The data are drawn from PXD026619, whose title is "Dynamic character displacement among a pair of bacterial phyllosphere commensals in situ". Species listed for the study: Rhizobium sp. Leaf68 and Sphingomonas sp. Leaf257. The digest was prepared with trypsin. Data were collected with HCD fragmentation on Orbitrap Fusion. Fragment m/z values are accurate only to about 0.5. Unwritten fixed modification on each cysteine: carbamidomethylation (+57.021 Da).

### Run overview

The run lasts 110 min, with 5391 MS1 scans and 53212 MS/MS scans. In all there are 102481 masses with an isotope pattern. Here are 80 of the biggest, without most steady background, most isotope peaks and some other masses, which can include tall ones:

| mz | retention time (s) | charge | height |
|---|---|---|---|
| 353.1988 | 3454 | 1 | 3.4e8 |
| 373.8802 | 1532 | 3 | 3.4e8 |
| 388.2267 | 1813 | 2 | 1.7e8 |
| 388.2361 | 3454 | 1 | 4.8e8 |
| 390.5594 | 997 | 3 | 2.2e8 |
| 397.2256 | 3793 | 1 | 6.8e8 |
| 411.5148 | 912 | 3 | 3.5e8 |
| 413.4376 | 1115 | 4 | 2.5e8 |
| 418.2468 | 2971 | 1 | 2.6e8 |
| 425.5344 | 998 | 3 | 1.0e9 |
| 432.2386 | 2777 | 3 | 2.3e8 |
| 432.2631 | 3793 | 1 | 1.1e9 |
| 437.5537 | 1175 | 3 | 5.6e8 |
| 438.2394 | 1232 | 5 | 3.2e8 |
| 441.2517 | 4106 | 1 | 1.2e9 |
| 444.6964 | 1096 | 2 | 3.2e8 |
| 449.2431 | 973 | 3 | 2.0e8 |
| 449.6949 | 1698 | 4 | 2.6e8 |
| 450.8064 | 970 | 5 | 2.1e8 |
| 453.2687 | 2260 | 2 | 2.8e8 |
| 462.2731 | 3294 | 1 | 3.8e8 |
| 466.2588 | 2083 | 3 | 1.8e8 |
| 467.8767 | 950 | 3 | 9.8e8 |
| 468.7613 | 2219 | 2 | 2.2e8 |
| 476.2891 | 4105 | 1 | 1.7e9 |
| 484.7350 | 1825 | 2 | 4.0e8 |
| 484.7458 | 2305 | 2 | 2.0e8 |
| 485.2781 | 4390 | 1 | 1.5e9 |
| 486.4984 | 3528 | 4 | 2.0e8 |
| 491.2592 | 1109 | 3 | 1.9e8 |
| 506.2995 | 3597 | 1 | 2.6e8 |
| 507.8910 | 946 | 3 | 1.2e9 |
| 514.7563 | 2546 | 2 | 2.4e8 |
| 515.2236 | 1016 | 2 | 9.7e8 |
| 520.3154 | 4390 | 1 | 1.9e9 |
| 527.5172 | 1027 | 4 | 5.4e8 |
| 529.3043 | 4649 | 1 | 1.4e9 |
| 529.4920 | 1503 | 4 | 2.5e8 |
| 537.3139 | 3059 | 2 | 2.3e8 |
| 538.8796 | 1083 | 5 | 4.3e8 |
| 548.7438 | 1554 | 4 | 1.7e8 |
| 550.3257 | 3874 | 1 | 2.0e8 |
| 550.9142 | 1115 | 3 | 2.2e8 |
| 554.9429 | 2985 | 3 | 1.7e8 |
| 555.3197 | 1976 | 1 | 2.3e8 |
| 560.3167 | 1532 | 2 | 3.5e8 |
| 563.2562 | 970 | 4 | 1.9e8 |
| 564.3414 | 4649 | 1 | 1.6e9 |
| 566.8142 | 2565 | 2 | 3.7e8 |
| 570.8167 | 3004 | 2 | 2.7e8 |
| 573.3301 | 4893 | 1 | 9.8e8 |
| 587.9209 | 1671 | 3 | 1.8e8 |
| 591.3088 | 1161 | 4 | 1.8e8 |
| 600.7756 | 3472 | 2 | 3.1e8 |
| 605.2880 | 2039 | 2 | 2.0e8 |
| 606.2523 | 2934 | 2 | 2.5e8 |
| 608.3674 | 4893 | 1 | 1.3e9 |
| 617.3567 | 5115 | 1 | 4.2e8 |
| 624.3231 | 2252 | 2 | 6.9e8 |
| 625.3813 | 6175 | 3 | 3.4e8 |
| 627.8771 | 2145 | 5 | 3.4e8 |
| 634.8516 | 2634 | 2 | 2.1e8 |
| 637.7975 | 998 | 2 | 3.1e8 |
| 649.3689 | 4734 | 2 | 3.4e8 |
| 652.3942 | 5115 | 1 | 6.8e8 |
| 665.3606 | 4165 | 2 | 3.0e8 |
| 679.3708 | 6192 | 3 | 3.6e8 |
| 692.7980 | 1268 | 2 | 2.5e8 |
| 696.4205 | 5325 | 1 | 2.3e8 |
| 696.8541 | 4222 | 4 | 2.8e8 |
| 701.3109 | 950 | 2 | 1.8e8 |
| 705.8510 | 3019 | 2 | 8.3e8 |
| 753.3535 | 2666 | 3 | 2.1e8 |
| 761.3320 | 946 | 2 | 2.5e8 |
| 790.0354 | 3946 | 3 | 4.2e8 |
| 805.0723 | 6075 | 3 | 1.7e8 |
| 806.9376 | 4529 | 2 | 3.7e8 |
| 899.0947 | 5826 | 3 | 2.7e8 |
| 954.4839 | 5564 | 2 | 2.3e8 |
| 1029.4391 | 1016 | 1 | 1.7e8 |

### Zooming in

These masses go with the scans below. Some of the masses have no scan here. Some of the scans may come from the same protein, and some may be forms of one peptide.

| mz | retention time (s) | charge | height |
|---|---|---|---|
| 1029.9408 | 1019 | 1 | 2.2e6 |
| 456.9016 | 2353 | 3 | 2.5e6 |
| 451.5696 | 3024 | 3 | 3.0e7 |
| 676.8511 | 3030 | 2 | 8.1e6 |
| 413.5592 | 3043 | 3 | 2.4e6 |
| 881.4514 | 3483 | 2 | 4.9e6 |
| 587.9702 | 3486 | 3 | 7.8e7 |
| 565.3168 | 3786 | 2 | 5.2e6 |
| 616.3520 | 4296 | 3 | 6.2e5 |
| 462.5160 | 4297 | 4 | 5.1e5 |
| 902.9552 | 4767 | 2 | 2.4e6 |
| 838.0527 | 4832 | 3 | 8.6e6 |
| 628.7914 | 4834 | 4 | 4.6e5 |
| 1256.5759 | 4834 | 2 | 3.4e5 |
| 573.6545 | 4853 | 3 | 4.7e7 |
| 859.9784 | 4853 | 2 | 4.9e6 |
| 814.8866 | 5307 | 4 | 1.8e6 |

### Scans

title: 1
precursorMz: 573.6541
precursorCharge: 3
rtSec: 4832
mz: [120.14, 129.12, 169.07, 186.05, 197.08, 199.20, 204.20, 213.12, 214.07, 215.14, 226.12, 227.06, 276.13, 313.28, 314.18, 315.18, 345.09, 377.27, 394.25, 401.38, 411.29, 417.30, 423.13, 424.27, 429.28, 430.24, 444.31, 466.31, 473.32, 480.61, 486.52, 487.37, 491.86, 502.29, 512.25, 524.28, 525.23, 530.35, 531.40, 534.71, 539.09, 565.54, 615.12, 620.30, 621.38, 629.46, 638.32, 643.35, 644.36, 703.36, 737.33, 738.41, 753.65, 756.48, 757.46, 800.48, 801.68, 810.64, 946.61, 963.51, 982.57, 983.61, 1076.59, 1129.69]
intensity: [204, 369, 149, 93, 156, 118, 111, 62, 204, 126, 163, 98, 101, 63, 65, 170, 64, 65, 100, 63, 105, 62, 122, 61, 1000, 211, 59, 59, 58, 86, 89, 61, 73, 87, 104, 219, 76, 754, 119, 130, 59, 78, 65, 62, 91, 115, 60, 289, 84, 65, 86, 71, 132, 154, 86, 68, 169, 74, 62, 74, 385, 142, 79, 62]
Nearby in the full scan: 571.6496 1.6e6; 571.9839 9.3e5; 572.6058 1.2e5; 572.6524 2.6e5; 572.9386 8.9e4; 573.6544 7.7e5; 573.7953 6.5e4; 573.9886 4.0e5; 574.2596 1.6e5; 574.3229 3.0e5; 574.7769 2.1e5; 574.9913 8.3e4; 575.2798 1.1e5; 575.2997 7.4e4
Identified fragments: {"y4": 429.28, "y5": 530.35, "y9": 982.57, "y1-H2O": 129.12, "y6": 643.35, "y4 13C": 430.24, "imm(F)": 120.14, "b2": 214.07, "b3": 315.18, "y14-H2O++": 801.68, "b2-NH3": 197.08, "y7": 756.48, "y9 13C": 983.61, "y13++": 753.65, "y5 13C": 531.40, "y11++": 629.46, "y2": 204.20, "y4-H2O": 411.29, "y5-H2O": 512.25, "a2 or y2-H2O": 186.05, "y7 13C": 757.46, "b6": 737.33, "y6 13C": 644.36, "b9": 1076.59, "y10++": 565.54, "y14++": 810.64, "b8": 963.51, "y9++": 491.86, "y3-H2O": 314.18, "y10": 1129.69, "b9++": 539.09, "b4-H2O": 444.31, "b8-H2O++": 473.32}
Suggested sequence: VNTFKFPELITPQGK
Conf.: very high, 99%
Protein: Glutathione-independent formaldehyde dehydrogenase (HLV41_18970, A0A7Y7USL1, Sphingomonas sanguinis)

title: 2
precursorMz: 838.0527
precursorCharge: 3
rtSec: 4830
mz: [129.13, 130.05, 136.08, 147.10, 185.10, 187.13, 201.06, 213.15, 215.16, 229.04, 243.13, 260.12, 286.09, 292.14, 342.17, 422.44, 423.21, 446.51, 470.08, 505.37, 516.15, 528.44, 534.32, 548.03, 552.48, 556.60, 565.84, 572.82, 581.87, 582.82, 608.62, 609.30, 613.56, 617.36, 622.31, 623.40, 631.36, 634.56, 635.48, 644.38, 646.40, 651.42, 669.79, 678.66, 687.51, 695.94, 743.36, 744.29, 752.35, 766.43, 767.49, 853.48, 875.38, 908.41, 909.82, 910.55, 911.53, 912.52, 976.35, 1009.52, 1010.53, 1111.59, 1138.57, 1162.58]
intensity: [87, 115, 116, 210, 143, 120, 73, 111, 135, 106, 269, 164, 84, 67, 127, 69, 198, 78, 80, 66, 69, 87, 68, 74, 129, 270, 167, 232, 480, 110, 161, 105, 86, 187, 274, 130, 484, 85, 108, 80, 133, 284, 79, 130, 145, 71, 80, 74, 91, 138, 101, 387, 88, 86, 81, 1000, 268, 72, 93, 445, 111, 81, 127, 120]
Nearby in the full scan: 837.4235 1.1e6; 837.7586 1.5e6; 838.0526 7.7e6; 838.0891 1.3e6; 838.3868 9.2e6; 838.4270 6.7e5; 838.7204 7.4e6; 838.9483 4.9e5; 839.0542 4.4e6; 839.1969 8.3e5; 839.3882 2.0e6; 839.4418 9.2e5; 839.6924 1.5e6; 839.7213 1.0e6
Identified fragments: {"y8": 910.55, "b12++": 631.36, "b11++": 581.87, "y9": 1009.52, "y7": 853.48, "y5": 651.42, "b12-H2O++": 622.31, "y8 13C": 911.53, "b11-H2O++": 572.82, "y1": 147.10, "y3": 423.21, "y11-H2O++": 617.36, "y2": 260.12, "y6": 766.43, "y10": 1138.57, "y21++ or b11": 1162.58, "imm(Y)": 136.08, "y9 13C": 1010.53, "b9": 976.35, "b14++": 752.35, "b8": 875.38, "y1-H2O": 129.13, "b14-H2O++": 743.36, "y4-H2O": 534.32, "y9++": 505.37}
Suggested sequence: GMTMGHEMTGEVIEVGSDVEYIK
Conf.: very high, 99%
Protein: Glutathione-independent formaldehyde dehydrogenase (HLV41_18970, A0A7Y7USL1, Sphingomonas sanguinis)

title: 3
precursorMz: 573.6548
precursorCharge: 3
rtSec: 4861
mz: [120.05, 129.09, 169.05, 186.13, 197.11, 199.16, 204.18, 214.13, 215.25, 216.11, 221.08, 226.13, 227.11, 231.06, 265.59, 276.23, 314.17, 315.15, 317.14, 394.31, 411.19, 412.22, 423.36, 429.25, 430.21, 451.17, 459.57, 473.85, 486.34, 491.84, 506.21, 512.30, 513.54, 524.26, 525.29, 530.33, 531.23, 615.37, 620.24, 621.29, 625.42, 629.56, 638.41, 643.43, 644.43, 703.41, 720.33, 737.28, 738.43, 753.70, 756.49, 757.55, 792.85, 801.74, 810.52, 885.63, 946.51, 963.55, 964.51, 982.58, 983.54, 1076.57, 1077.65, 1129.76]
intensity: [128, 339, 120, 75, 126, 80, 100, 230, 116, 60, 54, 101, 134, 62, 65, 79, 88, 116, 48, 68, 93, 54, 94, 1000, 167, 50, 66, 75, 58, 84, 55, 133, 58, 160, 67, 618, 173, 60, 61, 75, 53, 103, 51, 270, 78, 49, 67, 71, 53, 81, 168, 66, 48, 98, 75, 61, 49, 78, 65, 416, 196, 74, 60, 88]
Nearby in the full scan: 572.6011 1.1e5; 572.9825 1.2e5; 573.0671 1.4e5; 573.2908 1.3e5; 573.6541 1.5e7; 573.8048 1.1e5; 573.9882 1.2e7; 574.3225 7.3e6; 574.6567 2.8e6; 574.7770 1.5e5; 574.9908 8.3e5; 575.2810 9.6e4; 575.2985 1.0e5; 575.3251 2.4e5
Same precursor as scan 1 and at about the same time. Shared peaks include that scan's y6, y7, y9, y9++, y10, y11++, y13++ and y14++.
Identified fragments: {"y4": 429.25, "y5": 530.33, "y9": 982.58, "y1-H2O": 129.09, "y6": 643.43, "b2": 214.13, "y9 13C": 983.54, "y5 13C": 531.23, "y7": 756.49, "y4 13C": 430.21, "y5-H2O": 512.30, "imm(F)": 120.05, "b2-NH3": 197.11, "b3": 315.15, "y11++": 629.56, "y2": 204.18, "y4-H2O": 411.19, "y10": 1129.76, "y3-H2O": 314.17, "y9++": 491.84, "y13++": 753.70, "y6 13C": 644.43, "b8": 963.55, "y14++": 810.52, "b9": 1076.57, "b6": 737.28, "b6-NH3": 720.33, "y7 13C": 757.55, "y8": 885.63, "b9 13C": 1077.65, "y6-H2O": 625.42, "b8-NH3": 946.51}
Suggested sequence: VNTFKFPELITPQGK
Conf.: very high, 99%
Protein: Glutathione-independent formaldehyde dehydrogenase (HLV41_18970, A0A7Y7USL1, Sphingomonas sanguinis)

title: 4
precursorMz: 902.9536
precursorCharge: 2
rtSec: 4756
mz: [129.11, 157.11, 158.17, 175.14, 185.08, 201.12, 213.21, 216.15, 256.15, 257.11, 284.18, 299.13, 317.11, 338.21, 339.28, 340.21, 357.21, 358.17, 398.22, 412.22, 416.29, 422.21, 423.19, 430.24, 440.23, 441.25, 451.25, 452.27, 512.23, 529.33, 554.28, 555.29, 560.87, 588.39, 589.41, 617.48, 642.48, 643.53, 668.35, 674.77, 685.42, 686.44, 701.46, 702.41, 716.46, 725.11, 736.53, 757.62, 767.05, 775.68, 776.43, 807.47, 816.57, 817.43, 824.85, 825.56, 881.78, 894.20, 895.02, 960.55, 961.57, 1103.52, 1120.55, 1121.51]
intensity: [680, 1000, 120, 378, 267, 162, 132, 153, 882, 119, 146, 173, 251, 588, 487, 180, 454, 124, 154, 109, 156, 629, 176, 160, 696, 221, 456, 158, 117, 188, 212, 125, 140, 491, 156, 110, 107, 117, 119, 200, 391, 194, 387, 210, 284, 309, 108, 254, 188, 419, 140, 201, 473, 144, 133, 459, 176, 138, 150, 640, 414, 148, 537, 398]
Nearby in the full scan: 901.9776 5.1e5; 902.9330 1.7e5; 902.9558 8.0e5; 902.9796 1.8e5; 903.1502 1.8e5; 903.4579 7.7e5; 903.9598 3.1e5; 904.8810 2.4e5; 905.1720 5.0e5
Identified fragments: {"b1": 157.11, "b2": 256.15, "b4-H2O": 440.23, "a1": 129.11, "y8": 960.55, "y2": 338.21, "y9": 1120.55, "y4": 588.39, "y6": 816.57, "y3": 451.25, "b3": 357.21, "y13++": 775.68, "y8 13C": 961.57, "y9 13C": 1121.51, "b6": 685.42, "y5": 701.46, "y1": 175.14, "y12++": 725.11, "b4-H2O 13C": 441.25, "b5-H2O": 554.28, "y5 13C": 702.41, "b6 13C": 686.44, "a4": 430.24, "y4 13C": 589.41, "y9-NH3": 1103.52, "y6 13C": 817.43, "y9++": 560.87, "parent-H2O++": 894.20, "y14++": 824.85, "b3 13C": 358.17, "b6-NH3": 668.35, "y10++": 617.48}
Suggested sequence: [Carbamyl]-IVTTNICGSDLHIYR
Conf.: high, 90%
Protein: Glutathione-independent formaldehyde dehydrogenase (HLV41_18970, A0A7Y7USL1, Sphingomonas sanguinis)

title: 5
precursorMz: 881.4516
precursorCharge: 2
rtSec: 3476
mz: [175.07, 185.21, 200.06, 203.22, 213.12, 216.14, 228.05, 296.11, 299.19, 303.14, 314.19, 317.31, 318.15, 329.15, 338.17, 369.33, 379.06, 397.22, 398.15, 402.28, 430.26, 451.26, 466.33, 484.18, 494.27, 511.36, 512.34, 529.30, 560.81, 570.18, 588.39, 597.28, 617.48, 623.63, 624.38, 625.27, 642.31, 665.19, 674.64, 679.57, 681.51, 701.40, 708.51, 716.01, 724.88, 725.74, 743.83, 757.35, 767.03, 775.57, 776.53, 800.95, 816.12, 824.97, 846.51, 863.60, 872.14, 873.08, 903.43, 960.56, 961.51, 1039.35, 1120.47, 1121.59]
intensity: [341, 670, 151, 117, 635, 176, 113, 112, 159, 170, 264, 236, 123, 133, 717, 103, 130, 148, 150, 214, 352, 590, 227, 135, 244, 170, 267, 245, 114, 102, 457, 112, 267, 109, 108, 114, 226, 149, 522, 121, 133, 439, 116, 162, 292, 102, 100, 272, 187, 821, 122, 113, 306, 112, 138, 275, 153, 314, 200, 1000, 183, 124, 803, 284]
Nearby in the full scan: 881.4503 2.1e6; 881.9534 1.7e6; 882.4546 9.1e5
Against scan 4, the neutral mass is about 43.00 Da lighter. Shared peaks include that scan's y5, y8, y9, y9++, y10++, y12++, y13++ and y14++. Shifted by that mass: scan 4's b2 to 213.12, b3 to 314.19, b6 to 642.31.
Identified fragments: {"y8": 960.56, "y13++": 775.57, "y9": 1120.47, "y2": 338.17, "a2": 185.21, "b2": 213.12, "y3": 451.26, "y11++": 674.64, "y4": 588.39, "y5": 701.40, "y1": 175.07, "y12++": 724.88, "y9 13C": 1121.59, "b5-NH3": 512.34, "y10++": 617.48, "b3": 314.19, "b5": 529.30, "b6": 642.31, "y7": 903.43, "y8 13C": 961.51, "b5-H2O": 511.36, "b4-H2O": 397.22, "b6-NH3": 625.27, "y9++": 560.81, "b3-H2O": 296.11, "y14++": 824.97}
Suggested sequence: IVTTNICGSDLHIYR
Conf.: very high, 99%
Protein: Glutathione-independent formaldehyde dehydrogenase (HLV41_18970, A0A7Y7USL1, Sphingomonas sanguinis)

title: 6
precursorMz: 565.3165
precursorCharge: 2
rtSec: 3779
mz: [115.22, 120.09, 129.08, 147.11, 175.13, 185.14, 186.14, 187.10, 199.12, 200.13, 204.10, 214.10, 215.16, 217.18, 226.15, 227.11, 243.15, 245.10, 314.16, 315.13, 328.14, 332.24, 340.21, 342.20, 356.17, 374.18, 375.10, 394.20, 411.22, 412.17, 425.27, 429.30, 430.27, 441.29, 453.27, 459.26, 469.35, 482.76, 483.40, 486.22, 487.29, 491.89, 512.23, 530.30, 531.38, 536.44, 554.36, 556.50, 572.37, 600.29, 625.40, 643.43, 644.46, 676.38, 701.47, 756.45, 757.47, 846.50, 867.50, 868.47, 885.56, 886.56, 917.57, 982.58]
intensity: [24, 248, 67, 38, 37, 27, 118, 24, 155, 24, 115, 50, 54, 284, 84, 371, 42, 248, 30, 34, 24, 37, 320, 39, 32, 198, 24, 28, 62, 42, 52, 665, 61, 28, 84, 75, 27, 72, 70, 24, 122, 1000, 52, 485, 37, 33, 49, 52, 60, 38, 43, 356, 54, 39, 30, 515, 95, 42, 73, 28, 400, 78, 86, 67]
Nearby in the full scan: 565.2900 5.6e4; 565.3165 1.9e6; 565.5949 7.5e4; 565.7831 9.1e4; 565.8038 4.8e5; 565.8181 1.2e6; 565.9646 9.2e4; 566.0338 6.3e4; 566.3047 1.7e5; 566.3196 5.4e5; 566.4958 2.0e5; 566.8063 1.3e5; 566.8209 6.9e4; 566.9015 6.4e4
Against scan 1, this peptide measures about 589.32 Da lighter. The peaks in common include that scan's y2, y4, y5, y6, y7, y9 and y9++. Shifted by that mass: scan 1's b8 to 374.18 (b3 here), b9 to 487.29 (b4 here).
Identified fragments: {"y9++": 491.89, "y4": 429.30, "y7": 756.45, "y5": 530.30, "y8": 885.56, "b2-H2O": 227.11, "y6": 643.43, "a2": 217.18, "b2": 245.10, "b3": 374.18, "b4": 487.29, "y2-H2O": 186.14, "y2": 204.10, "y7 13C": 757.47, "y8 13C": 886.56, "a4": 459.26, "y8-H2O": 867.50, "y9": 982.58, "y1-H2O": 129.08, "y4-H2O": 411.22, "y4 13C": 430.27, "a5": 572.37, "y6 13C": 644.46, "y5-H2O": 512.23, "y6-H2O": 625.40, "y1": 147.11, "b5": 600.29, "y3": 332.24, "y5 13C": 531.38, "y3-NH3": 315.13, "b3-H2O": 356.17, "b6": 701.47, "y3-H2O": 314.16, "b4-H2O": 469.35, "b3 13C": 375.10}
Suggested sequence: FPELITPQGK
Conf.: very high, 99%
Protein: Glutathione-independent formaldehyde dehydrogenase (HLV41_18970, A0A7Y7USL1, Sphingomonas sanguinis)

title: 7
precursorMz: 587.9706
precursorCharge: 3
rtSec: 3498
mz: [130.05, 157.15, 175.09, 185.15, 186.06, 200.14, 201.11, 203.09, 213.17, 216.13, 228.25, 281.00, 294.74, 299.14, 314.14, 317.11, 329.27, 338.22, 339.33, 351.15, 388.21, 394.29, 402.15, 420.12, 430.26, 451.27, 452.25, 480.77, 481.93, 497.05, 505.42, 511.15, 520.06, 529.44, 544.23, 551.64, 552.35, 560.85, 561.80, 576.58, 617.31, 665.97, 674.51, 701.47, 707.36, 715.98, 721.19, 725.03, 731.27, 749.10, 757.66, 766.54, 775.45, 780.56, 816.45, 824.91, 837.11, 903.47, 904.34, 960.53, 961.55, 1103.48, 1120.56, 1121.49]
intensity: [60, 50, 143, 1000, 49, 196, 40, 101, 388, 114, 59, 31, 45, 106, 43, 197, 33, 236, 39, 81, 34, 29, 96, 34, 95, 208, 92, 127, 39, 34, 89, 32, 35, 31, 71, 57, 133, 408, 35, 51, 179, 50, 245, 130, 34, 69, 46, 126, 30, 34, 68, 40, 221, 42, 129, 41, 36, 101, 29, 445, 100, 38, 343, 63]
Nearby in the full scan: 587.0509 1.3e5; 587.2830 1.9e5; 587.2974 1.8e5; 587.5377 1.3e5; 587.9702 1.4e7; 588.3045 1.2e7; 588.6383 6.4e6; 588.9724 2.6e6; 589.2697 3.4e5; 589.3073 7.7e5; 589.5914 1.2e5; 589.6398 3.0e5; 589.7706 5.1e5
The same neutral mass as scan 5, in a different charge state and at about the same time. Shared peaks include scan 5's y8, y9, y9++, y10++, y11++, y12++, y13++ and y14++.
Identified fragments: {"a2": 185.15, "y8": 960.53, "y9++": 560.85, "b2": 213.17, "y9": 1120.56, "y11++": 674.51, "y2": 338.22, "y13++": 775.45, "y3": 451.27, "y10++": 617.31, "y1": 175.09, "y5": 701.47, "y6": 816.45, "y8++": 480.77, "y12++": 725.03, "y7": 903.47, "y8 13C": 961.55, "b7++": 402.15, "b8++": 430.26, "y5++": 351.15, "y9 13C": 1121.49, "y1-H2O": 157.15, "y4++": 294.74, "b3": 314.14, "y14++": 824.91, "y9-NH3": 1103.48, "b5": 529.44, "y7 13C": 904.34}
Suggested sequence: IVTTNICGSDLHIYR
Conf.: very high, 99%
Protein: Glutathione-independent formaldehyde dehydrogenase (HLV41_18970, A0A7Y7USL1, Sphingomonas sanguinis)

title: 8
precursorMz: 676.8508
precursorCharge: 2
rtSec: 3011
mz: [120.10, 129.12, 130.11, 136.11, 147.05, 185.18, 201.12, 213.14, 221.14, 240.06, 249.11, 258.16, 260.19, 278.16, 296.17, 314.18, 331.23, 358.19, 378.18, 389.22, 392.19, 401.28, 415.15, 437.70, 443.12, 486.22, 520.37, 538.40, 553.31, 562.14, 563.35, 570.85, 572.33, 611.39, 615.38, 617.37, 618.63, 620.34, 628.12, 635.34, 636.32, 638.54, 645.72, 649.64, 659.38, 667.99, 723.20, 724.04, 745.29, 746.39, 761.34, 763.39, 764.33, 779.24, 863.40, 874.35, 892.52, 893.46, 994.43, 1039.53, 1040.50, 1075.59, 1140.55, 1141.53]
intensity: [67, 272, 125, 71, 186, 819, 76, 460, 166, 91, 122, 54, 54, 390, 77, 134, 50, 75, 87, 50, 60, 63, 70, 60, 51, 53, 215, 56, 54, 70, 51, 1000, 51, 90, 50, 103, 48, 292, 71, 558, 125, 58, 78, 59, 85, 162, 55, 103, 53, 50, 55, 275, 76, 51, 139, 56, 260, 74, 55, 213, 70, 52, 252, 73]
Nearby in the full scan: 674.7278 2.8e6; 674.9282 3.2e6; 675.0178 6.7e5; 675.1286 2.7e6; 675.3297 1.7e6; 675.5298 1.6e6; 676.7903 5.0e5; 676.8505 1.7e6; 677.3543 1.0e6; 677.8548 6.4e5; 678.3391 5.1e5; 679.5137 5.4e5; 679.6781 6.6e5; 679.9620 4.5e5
Identified fragments: {"y9++": 570.85, "a2": 185.18, "y5": 635.34, "b2": 213.14, "y2": 278.16, "y10++": 620.34, "y6": 763.39, "y1-H2O": 129.12, "y7": 892.52, "y9": 1140.55, "y8++": 520.37, "y8": 1039.53, "y1": 147.05, "parent-H2O++": 667.99, "b3": 314.18, "y5 13C": 636.32, "y5-H2O": 617.37, "y10-H2O++": 611.39, "b3-H2O": 296.17, "y6 13C": 764.33, "y7 13C": 893.46, "y9 13C": 1141.53, "y8 13C": 1040.50, "imm(F)": 120.10, "y7-H2O": 874.35, "y2-H2O": 260.19, "y6-H2O": 745.29, "b9": 1075.59, "b5-H2O": 572.33, "y3-H2O": 389.22}
Suggested sequence: IVTFEKPMEMK
Conf.: very high, 99%
Protein: Glutathione-independent formaldehyde dehydrogenase (HLV41_18970, A0A7Y7USL1, Sphingomonas sanguinis)

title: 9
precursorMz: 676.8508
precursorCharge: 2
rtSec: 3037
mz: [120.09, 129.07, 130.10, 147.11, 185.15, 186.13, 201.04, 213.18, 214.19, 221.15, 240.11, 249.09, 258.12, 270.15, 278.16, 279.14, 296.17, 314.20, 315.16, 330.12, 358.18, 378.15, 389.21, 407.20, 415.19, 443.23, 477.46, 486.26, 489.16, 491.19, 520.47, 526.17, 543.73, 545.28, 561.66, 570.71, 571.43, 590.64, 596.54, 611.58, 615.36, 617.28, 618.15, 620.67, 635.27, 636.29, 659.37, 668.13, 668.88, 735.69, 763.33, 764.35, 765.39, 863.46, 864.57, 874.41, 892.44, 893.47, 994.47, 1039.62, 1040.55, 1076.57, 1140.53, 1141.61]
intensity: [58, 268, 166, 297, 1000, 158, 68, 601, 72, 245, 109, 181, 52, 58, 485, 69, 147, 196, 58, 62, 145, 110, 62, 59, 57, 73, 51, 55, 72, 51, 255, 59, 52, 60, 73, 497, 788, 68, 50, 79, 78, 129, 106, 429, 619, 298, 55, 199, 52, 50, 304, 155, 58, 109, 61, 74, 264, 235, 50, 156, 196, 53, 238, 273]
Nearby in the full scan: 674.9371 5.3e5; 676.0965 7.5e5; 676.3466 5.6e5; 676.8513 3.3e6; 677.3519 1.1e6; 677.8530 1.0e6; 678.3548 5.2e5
The same precursor as scan 8 and at about the same time. Recurring here: scan 8's y5, y6, y7, y8, y8++, y9, y9++ and y10++.
Identified fragments: {"a2": 185.15, "y5": 635.27, "b2": 213.18, "y9++": 570.71, "y2": 278.16, "y10++": 620.67, "y6": 763.33, "y5 13C": 636.29, "y1": 147.11, "y1-H2O": 129.07, "y7": 892.44, "y8++": 520.47, "y9": 1140.53, "parent-H2O++": 668.13, "b3": 314.20, "y8": 1039.62, "y6 13C": 764.35, "b3-H2O": 296.17, "y5-H2O": 617.28, "y7-H2O": 874.41, "b4-H2O": 443.23, "y3-H2O": 389.21, "y3": 407.20, "imm(F)": 120.09}
Suggested sequence: IVTFEKPMEMK
Conf.: very high, 99%
Protein: Glutathione-independent formaldehyde dehydrogenase (HLV41_18970, A0A7Y7USL1, Sphingomonas sanguinis)

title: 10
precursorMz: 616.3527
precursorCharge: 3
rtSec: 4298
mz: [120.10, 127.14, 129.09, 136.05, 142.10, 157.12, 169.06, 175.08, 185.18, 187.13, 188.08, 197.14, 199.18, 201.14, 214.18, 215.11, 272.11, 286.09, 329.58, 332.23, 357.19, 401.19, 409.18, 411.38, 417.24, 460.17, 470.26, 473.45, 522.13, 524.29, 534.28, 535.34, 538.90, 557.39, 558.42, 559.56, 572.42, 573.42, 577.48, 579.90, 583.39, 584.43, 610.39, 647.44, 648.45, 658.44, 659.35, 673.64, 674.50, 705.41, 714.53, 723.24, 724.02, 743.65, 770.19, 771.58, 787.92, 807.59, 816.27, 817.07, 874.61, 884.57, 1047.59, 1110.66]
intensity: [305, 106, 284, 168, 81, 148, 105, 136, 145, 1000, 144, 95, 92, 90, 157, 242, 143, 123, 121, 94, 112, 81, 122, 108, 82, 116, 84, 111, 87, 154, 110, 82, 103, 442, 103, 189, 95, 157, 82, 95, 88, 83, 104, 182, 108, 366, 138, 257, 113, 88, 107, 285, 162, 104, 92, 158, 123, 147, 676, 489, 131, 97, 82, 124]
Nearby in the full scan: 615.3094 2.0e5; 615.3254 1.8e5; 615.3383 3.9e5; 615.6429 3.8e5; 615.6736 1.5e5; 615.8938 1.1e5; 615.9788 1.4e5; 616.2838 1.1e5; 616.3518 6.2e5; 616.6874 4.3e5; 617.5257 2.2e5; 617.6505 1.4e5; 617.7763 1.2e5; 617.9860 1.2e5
Compared with scan 3, this peptide measures about 128.09 Da heavier. The peaks in common include scan 3's b2. Shifted by that mass: that scan's y2 to 332.23 (y3 here), y4 to 557.39 (y5 here), y5 to 658.44 (y6 here), y6 to 771.58 (y7 here), y7 to 884.57 (y8 here).
Identified fragments: {"y5": 557.39, "y6": 658.44, "imm(F)": 120.10, "y7": 771.58, "b5-NH3": 573.42, "b2": 214.18, "y6 13C": 659.35, "y15++": 874.61, "y10": 1110.66, "y4": 460.17, "b8-H2O++": 473.45, "y5 13C": 558.42, "b9++": 538.90, "y8": 884.57, "b5-H2O": 572.42, "b2-NH3": 197.14, "y3": 332.23}
Suggested sequence: VNTFKFPELITPQGKK
Conf.: very high, 99%
Protein: Glutathione-independent formaldehyde dehydrogenase (HLV41_18970, A0A7Y7USL1, Sphingomonas sanguinis)

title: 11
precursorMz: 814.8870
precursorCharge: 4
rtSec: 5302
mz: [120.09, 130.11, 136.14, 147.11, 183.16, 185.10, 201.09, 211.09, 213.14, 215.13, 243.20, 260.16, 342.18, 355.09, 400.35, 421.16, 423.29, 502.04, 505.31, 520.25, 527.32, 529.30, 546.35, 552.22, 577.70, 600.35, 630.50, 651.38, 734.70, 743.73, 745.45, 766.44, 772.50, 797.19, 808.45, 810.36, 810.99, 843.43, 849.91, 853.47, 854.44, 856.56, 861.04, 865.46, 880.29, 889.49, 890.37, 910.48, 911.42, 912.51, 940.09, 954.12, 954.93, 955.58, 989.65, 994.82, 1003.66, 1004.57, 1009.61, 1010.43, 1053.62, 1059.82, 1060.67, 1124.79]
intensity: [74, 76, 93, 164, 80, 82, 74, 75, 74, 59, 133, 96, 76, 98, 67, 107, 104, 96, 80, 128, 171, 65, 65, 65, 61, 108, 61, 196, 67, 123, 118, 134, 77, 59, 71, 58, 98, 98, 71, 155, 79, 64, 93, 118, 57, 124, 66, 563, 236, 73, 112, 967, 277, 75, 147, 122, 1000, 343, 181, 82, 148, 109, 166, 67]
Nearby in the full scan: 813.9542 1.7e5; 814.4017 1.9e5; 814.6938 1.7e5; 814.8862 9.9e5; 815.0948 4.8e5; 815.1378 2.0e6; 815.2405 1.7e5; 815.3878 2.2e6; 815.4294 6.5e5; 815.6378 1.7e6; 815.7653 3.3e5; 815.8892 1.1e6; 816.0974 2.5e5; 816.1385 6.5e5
Relative to scan 2, this peptide measures about 744.38 Da heavier. The peaks in common include that scan's y2, y3, y5, y6, y7, y8, y9 and y9++. Shifted by that mass, divided by the ion's charge: that scan's b11++ to 954.12 (b18++ here), b12++ to 1003.66 (b19++ here), b14++ to 1124.79 (b21++ here).
Identified fragments: {"b19++": 1003.66, "b18++": 954.12, "y8": 910.48, "y8 13C": 911.42, "y5": 651.38, "y9": 1009.61, "y1": 147.11, "y7": 853.47, "y6": 766.44, "y2-NH3": 243.20, "b5": 520.25, "b17++": 889.49, "b7": 745.45, "b4": 421.16, "y3": 423.29, "y2": 260.16, "b16++": 861.04, "imm(Y)": 136.14, "y9 13C": 1010.43, "y9++": 505.31, "y7 13C": 854.44, "y1-NH3": 130.11, "imm(F)": 120.09, "b21++": 1124.79, "y4": 552.22}
Suggested sequence: GSFEVPKGMTMGHEMTGEVIEVGSDVEYIK
Conf.: very high, 99%
Protein: Glutathione-independent formaldehyde dehydrogenase (HLV41_18970, A0A7Y7USL1, Sphingomonas sanguinis)

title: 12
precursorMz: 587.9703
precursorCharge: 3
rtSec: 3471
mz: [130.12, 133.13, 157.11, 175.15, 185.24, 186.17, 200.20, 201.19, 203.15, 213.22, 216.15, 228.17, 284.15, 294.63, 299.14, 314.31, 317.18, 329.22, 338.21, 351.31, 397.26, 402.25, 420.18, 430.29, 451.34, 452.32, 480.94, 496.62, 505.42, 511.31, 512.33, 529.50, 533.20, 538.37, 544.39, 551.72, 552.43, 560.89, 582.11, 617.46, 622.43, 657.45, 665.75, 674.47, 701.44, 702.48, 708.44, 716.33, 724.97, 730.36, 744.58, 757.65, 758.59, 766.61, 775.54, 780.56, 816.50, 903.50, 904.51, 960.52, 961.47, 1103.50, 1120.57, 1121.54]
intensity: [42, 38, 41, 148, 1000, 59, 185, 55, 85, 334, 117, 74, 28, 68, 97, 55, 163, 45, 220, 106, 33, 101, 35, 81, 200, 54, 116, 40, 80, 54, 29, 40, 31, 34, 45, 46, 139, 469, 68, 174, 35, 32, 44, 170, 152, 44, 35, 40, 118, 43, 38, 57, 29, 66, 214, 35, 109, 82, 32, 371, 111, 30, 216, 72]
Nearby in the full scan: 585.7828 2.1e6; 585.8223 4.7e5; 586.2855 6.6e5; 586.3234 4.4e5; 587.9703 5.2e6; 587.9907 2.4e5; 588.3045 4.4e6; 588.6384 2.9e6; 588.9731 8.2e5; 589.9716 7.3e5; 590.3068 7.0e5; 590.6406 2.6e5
The same neutral mass as scan 5, at another charge and at about the same time. Recurring here: scan 5's y7, y8, y9, y9++, y10++, y11++, y12++ and y13++.
Identified fragments: {"a2": 185.24, "y9++": 560.89, "y8": 960.52, "b2": 213.22, "y2": 338.21, "y9": 1120.57, "y13++": 775.54, "y3": 451.34, "y10++": 617.46, "y11++": 674.47, "y5": 701.44, "y1": 175.15, "y12++": 724.97, "y8++": 480.94, "y8 13C": 961.47, "y6": 816.50, "y5++": 351.31, "y7": 903.50, "b8++": 430.29, "y9 13C": 1121.54, "b3": 314.31, "b5-H2O": 511.31, "y5 13C": 702.48, "y1-H2O": 157.11, "b4-H2O": 397.26, "y7 13C": 904.51, "y9-NH3": 1103.50}
Suggested sequence: IVTTNICGSDLHIYR
Conf.: very high, 99%
Protein: Glutathione-independent formaldehyde dehydrogenase (HLV41_18970, A0A7Y7USL1, Sphingomonas sanguinis)

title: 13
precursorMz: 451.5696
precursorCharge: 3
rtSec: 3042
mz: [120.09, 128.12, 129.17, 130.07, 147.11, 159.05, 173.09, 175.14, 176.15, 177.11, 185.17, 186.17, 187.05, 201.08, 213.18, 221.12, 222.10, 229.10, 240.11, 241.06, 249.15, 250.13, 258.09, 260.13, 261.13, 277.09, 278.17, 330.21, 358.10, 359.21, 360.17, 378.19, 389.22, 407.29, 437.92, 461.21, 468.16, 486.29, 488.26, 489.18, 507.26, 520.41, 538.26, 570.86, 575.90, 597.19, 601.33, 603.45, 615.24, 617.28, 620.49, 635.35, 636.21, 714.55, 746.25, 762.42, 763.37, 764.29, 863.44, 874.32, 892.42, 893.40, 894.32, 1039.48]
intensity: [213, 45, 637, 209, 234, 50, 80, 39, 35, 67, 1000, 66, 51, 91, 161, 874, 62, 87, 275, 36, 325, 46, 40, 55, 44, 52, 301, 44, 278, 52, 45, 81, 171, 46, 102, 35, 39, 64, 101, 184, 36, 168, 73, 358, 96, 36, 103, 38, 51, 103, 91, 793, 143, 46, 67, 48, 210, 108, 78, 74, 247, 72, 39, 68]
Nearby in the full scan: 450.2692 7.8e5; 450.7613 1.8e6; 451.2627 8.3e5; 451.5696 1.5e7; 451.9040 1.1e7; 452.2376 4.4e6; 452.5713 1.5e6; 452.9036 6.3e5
Same neutral mass as scan 8, in a different charge state. Shared peaks include scan 8's y2, y5, y6, y7, y8, y8++, y9++ and y10++.
Identified fragments: {"a2": 185.17, "y5": 635.35, "y1-H2O": 129.17, "y9++": 570.86, "y2": 278.17, "y7": 892.42, "y1": 147.11, "imm(F)": 120.09, "y6": 763.37, "y3-H2O": 389.22, "y8++": 520.41, "b2": 213.18, "y5 13C": 636.21, "y6 13C": 764.29, "y5-H2O": 617.28, "y7-H2O++": 437.92, "y10++": 620.49, "y7 13C": 893.40, "y8": 1039.48, "y2-H2O": 260.13, "y3": 407.29, "b4": 461.21}
Suggested sequence: IVTFEKPMEMK
Conf.: very high, 99%
Protein: Glutathione-independent formaldehyde dehydrogenase (HLV41_18970, A0A7Y7USL1, Sphingomonas sanguinis)

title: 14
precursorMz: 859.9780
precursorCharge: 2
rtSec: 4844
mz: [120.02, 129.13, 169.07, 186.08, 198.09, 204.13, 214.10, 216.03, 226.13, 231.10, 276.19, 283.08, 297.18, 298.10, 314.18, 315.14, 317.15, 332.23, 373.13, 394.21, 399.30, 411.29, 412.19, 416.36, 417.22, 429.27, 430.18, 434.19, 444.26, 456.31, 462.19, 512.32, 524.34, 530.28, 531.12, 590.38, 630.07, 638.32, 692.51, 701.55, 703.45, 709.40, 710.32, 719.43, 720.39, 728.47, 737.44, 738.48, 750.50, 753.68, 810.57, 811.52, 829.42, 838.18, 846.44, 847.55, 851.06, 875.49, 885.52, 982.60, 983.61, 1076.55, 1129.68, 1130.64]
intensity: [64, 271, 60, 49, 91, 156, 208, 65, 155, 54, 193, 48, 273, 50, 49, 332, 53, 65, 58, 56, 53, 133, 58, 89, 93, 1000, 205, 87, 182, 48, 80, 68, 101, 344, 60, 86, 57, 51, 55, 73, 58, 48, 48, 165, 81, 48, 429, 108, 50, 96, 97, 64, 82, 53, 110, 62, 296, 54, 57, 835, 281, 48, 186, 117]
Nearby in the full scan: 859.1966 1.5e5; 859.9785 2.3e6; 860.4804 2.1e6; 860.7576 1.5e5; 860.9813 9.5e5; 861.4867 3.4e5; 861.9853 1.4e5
The same neutral mass as scan 1, in a different charge state and at about the same time. The peaks in common include scan 1's b9, y2, y4, y5, y9, y10, y13++ and y14++.
Identified fragments: {"y4": 429.27, "y9": 982.60, "b6": 737.44, "y5": 530.28, "b3": 315.14, "parent-H2O++": 851.06, "y9 13C": 983.61, "b3-H2O": 297.18, "y1-H2O": 129.13, "b2": 214.10, "y4 13C": 430.18, "y10": 1129.68, "b4-H2O": 444.26, "b6-H2O": 719.43, "y2": 204.13, "y4-H2O": 411.29, "y10 13C": 1130.64, "y14++": 810.57, "y13++": 753.68, "a4 or y8-H2O++": 434.19, "b5": 590.38, "b4": 462.19, "y5-H2O": 512.32, "y3": 332.23, "imm(F)": 120.02, "y5 13C": 531.12, "y8": 885.52, "y3-H2O": 314.18, "a6": 709.40, "b9": 1076.55}
Suggested sequence: VNTFKFPELITPQGK
Conf.: very high, 99%
Protein: Glutathione-independent formaldehyde dehydrogenase (HLV41_18970, A0A7Y7USL1, Sphingomonas sanguinis)

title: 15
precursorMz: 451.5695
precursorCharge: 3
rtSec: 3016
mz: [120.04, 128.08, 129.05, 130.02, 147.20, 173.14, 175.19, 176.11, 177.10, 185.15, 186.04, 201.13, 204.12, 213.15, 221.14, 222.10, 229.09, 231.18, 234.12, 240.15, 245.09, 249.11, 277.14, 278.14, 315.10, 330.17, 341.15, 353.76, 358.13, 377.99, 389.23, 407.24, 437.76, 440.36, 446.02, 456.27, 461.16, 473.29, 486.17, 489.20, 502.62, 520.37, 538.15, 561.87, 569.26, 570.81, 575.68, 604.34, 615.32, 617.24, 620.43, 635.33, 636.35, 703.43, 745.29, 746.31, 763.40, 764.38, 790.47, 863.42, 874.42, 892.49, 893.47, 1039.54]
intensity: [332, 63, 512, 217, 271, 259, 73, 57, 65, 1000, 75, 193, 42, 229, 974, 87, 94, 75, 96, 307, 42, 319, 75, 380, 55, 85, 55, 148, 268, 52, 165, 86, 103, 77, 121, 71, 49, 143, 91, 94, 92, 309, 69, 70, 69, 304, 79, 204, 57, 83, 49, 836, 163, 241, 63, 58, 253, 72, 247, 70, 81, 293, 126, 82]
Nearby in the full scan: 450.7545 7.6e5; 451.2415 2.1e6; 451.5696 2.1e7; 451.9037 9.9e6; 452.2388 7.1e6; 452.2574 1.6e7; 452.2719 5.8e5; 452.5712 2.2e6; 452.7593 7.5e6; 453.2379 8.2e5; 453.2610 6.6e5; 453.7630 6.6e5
The same precursor as scan 13 and at about the same time. Shared peaks include that scan's y3, y5, y6, y7, y8, y8++, y9++ and y10++.
Identified fragments: {"a2": 185.15, "y5": 635.33, "y1-H2O": 129.05, "y2": 278.14, "imm(F)": 120.04, "y8++": 520.37, "y9++": 570.81, "y7": 892.49, "y1": 147.20, "y6": 763.40, "b2": 213.15, "y3-H2O": 389.23, "y5 13C": 636.35, "y7 13C": 893.47, "y7-H2O++": 437.76, "y3": 407.24, "y8": 1039.54, "y7-H2O": 874.42, "y6 13C": 764.38, "y9-H2O++": 561.87, "y10++": 620.43, "b4": 461.16, "y3++": 204.12}
Suggested sequence: IVTFEKPMEMK
Conf.: very high, 99%
Protein: Glutathione-independent formaldehyde dehydrogenase (HLV41_18970, A0A7Y7USL1, Sphingomonas sanguinis)

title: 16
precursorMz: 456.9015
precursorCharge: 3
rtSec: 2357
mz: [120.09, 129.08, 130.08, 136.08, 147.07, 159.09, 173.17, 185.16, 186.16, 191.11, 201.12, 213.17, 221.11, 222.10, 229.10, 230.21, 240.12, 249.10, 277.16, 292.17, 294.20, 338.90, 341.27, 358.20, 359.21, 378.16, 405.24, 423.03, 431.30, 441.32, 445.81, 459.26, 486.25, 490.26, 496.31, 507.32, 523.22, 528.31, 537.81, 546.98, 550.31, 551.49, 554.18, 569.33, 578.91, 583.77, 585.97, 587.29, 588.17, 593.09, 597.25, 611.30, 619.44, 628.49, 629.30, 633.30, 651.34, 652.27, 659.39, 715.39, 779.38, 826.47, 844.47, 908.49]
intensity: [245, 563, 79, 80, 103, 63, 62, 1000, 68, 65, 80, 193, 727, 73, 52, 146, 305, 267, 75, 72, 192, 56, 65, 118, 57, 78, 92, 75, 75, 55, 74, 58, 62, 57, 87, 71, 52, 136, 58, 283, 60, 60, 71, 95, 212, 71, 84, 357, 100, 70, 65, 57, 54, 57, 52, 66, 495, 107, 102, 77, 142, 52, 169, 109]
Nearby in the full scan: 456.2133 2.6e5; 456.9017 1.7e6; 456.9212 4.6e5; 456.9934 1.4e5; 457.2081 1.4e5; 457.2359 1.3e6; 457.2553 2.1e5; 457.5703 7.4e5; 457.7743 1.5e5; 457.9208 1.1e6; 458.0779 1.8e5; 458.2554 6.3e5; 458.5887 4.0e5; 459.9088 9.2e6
Relative to scan 8, the neutral mass is about 16.00 Da heavier. Shared peaks include scan 8's b2 and y1. Shifted by that mass, divided by the ion's charge: scan 8's y2 to 294.20, y5 to 651.34, y6 to 779.38, y7 to 908.49, y8++ to 528.31.
Identified fragments: {"a2": 185.16, "y1-H2O": 129.08, "y5": 651.34, "imm(F)": 120.09, "y9++": 578.91, "b2": 213.17, "y2": 294.20, "y6": 779.38, "y8++": 528.31, "y7": 908.49, "y5 13C": 652.27, "y1": 147.07, "y3-H2O": 405.24, "y2-NH3": 277.16, "y4": 554.18, "y5-H2O": 633.30, "y10++": 628.49}
Suggested sequence: IVTFEKPMEM[Oxidation]K
Conf.: very high, 99%
Protein: Glutathione-independent formaldehyde dehydrogenase (HLV41_18970, A0A7Y7USL1, Sphingomonas sanguinis)

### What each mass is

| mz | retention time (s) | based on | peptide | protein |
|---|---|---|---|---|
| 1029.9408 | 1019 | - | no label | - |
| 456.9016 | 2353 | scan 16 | IVTFEKPMEM[Oxidation]K | Glutathione-independent formaldehyde dehydrogenase (A0A7Y7USL1) |
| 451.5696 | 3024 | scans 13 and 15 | IVTFEKPMEMK | Glutathione-independent formaldehyde dehydrogenase (A0A7Y7USL1) |
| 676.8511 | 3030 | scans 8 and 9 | IVTFEKPMEMK | Glutathione-independent formaldehyde dehydrogenase (A0A7Y7USL1) |
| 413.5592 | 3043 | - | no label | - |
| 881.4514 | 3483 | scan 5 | IVTTNICGSDLHIYR | Glutathione-independent formaldehyde dehydrogenase (A0A7Y7USL1) |
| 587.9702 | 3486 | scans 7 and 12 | IVTTNICGSDLHIYR | Glutathione-independent formaldehyde dehydrogenase (A0A7Y7USL1) |
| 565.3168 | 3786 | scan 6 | FPELITPQGK | Glutathione-independent formaldehyde dehydrogenase (A0A7Y7USL1) |
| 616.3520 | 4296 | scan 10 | VNTFKFPELITPQGKK | Glutathione-independent formaldehyde dehydrogenase (A0A7Y7USL1) |
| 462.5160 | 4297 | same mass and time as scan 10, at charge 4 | VNTFKFPELITPQGKK | Glutathione-independent formaldehyde dehydrogenase (A0A7Y7USL1) |
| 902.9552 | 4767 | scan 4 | [Carbamyl]-IVTTNICGSDLHIYR | Glutathione-independent formaldehyde dehydrogenase (A0A7Y7USL1) |
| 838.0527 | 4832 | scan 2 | GMTMGHEMTGEVIEVGSDVEYIK | Glutathione-independent formaldehyde dehydrogenase (A0A7Y7USL1) |
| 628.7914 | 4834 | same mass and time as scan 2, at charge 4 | GMTMGHEMTGEVIEVGSDVEYIK | Glutathione-independent formaldehyde dehydrogenase (A0A7Y7USL1) |
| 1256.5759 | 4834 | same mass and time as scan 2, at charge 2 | GMTMGHEMTGEVIEVGSDVEYIK | Glutathione-independent formaldehyde dehydrogenase (A0A7Y7USL1) |
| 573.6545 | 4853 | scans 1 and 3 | VNTFKFPELITPQGK | Glutathione-independent formaldehyde dehydrogenase (A0A7Y7USL1) |
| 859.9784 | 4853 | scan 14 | VNTFKFPELITPQGK | Glutathione-independent formaldehyde dehydrogenase (A0A7Y7USL1) |
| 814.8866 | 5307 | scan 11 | GSFEVPKGMTMGHEMTGEVIEVGSDVEYIK | Glutathione-independent formaldehyde dehydrogenase (A0A7Y7USL1) |

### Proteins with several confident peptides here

- Scans 1, 2, 3, 4, 5, 6, 7, 8, 9, 10, 11, 12, 13, 14, 15 and 16: 7 peptides of Glutathione-independent formaldehyde dehydrogenase (HLV41_18970, A0A7Y7USL1, Sphingomonas sanguinis). These scans cover residues 8-34 and 43-87 of its 404 residues.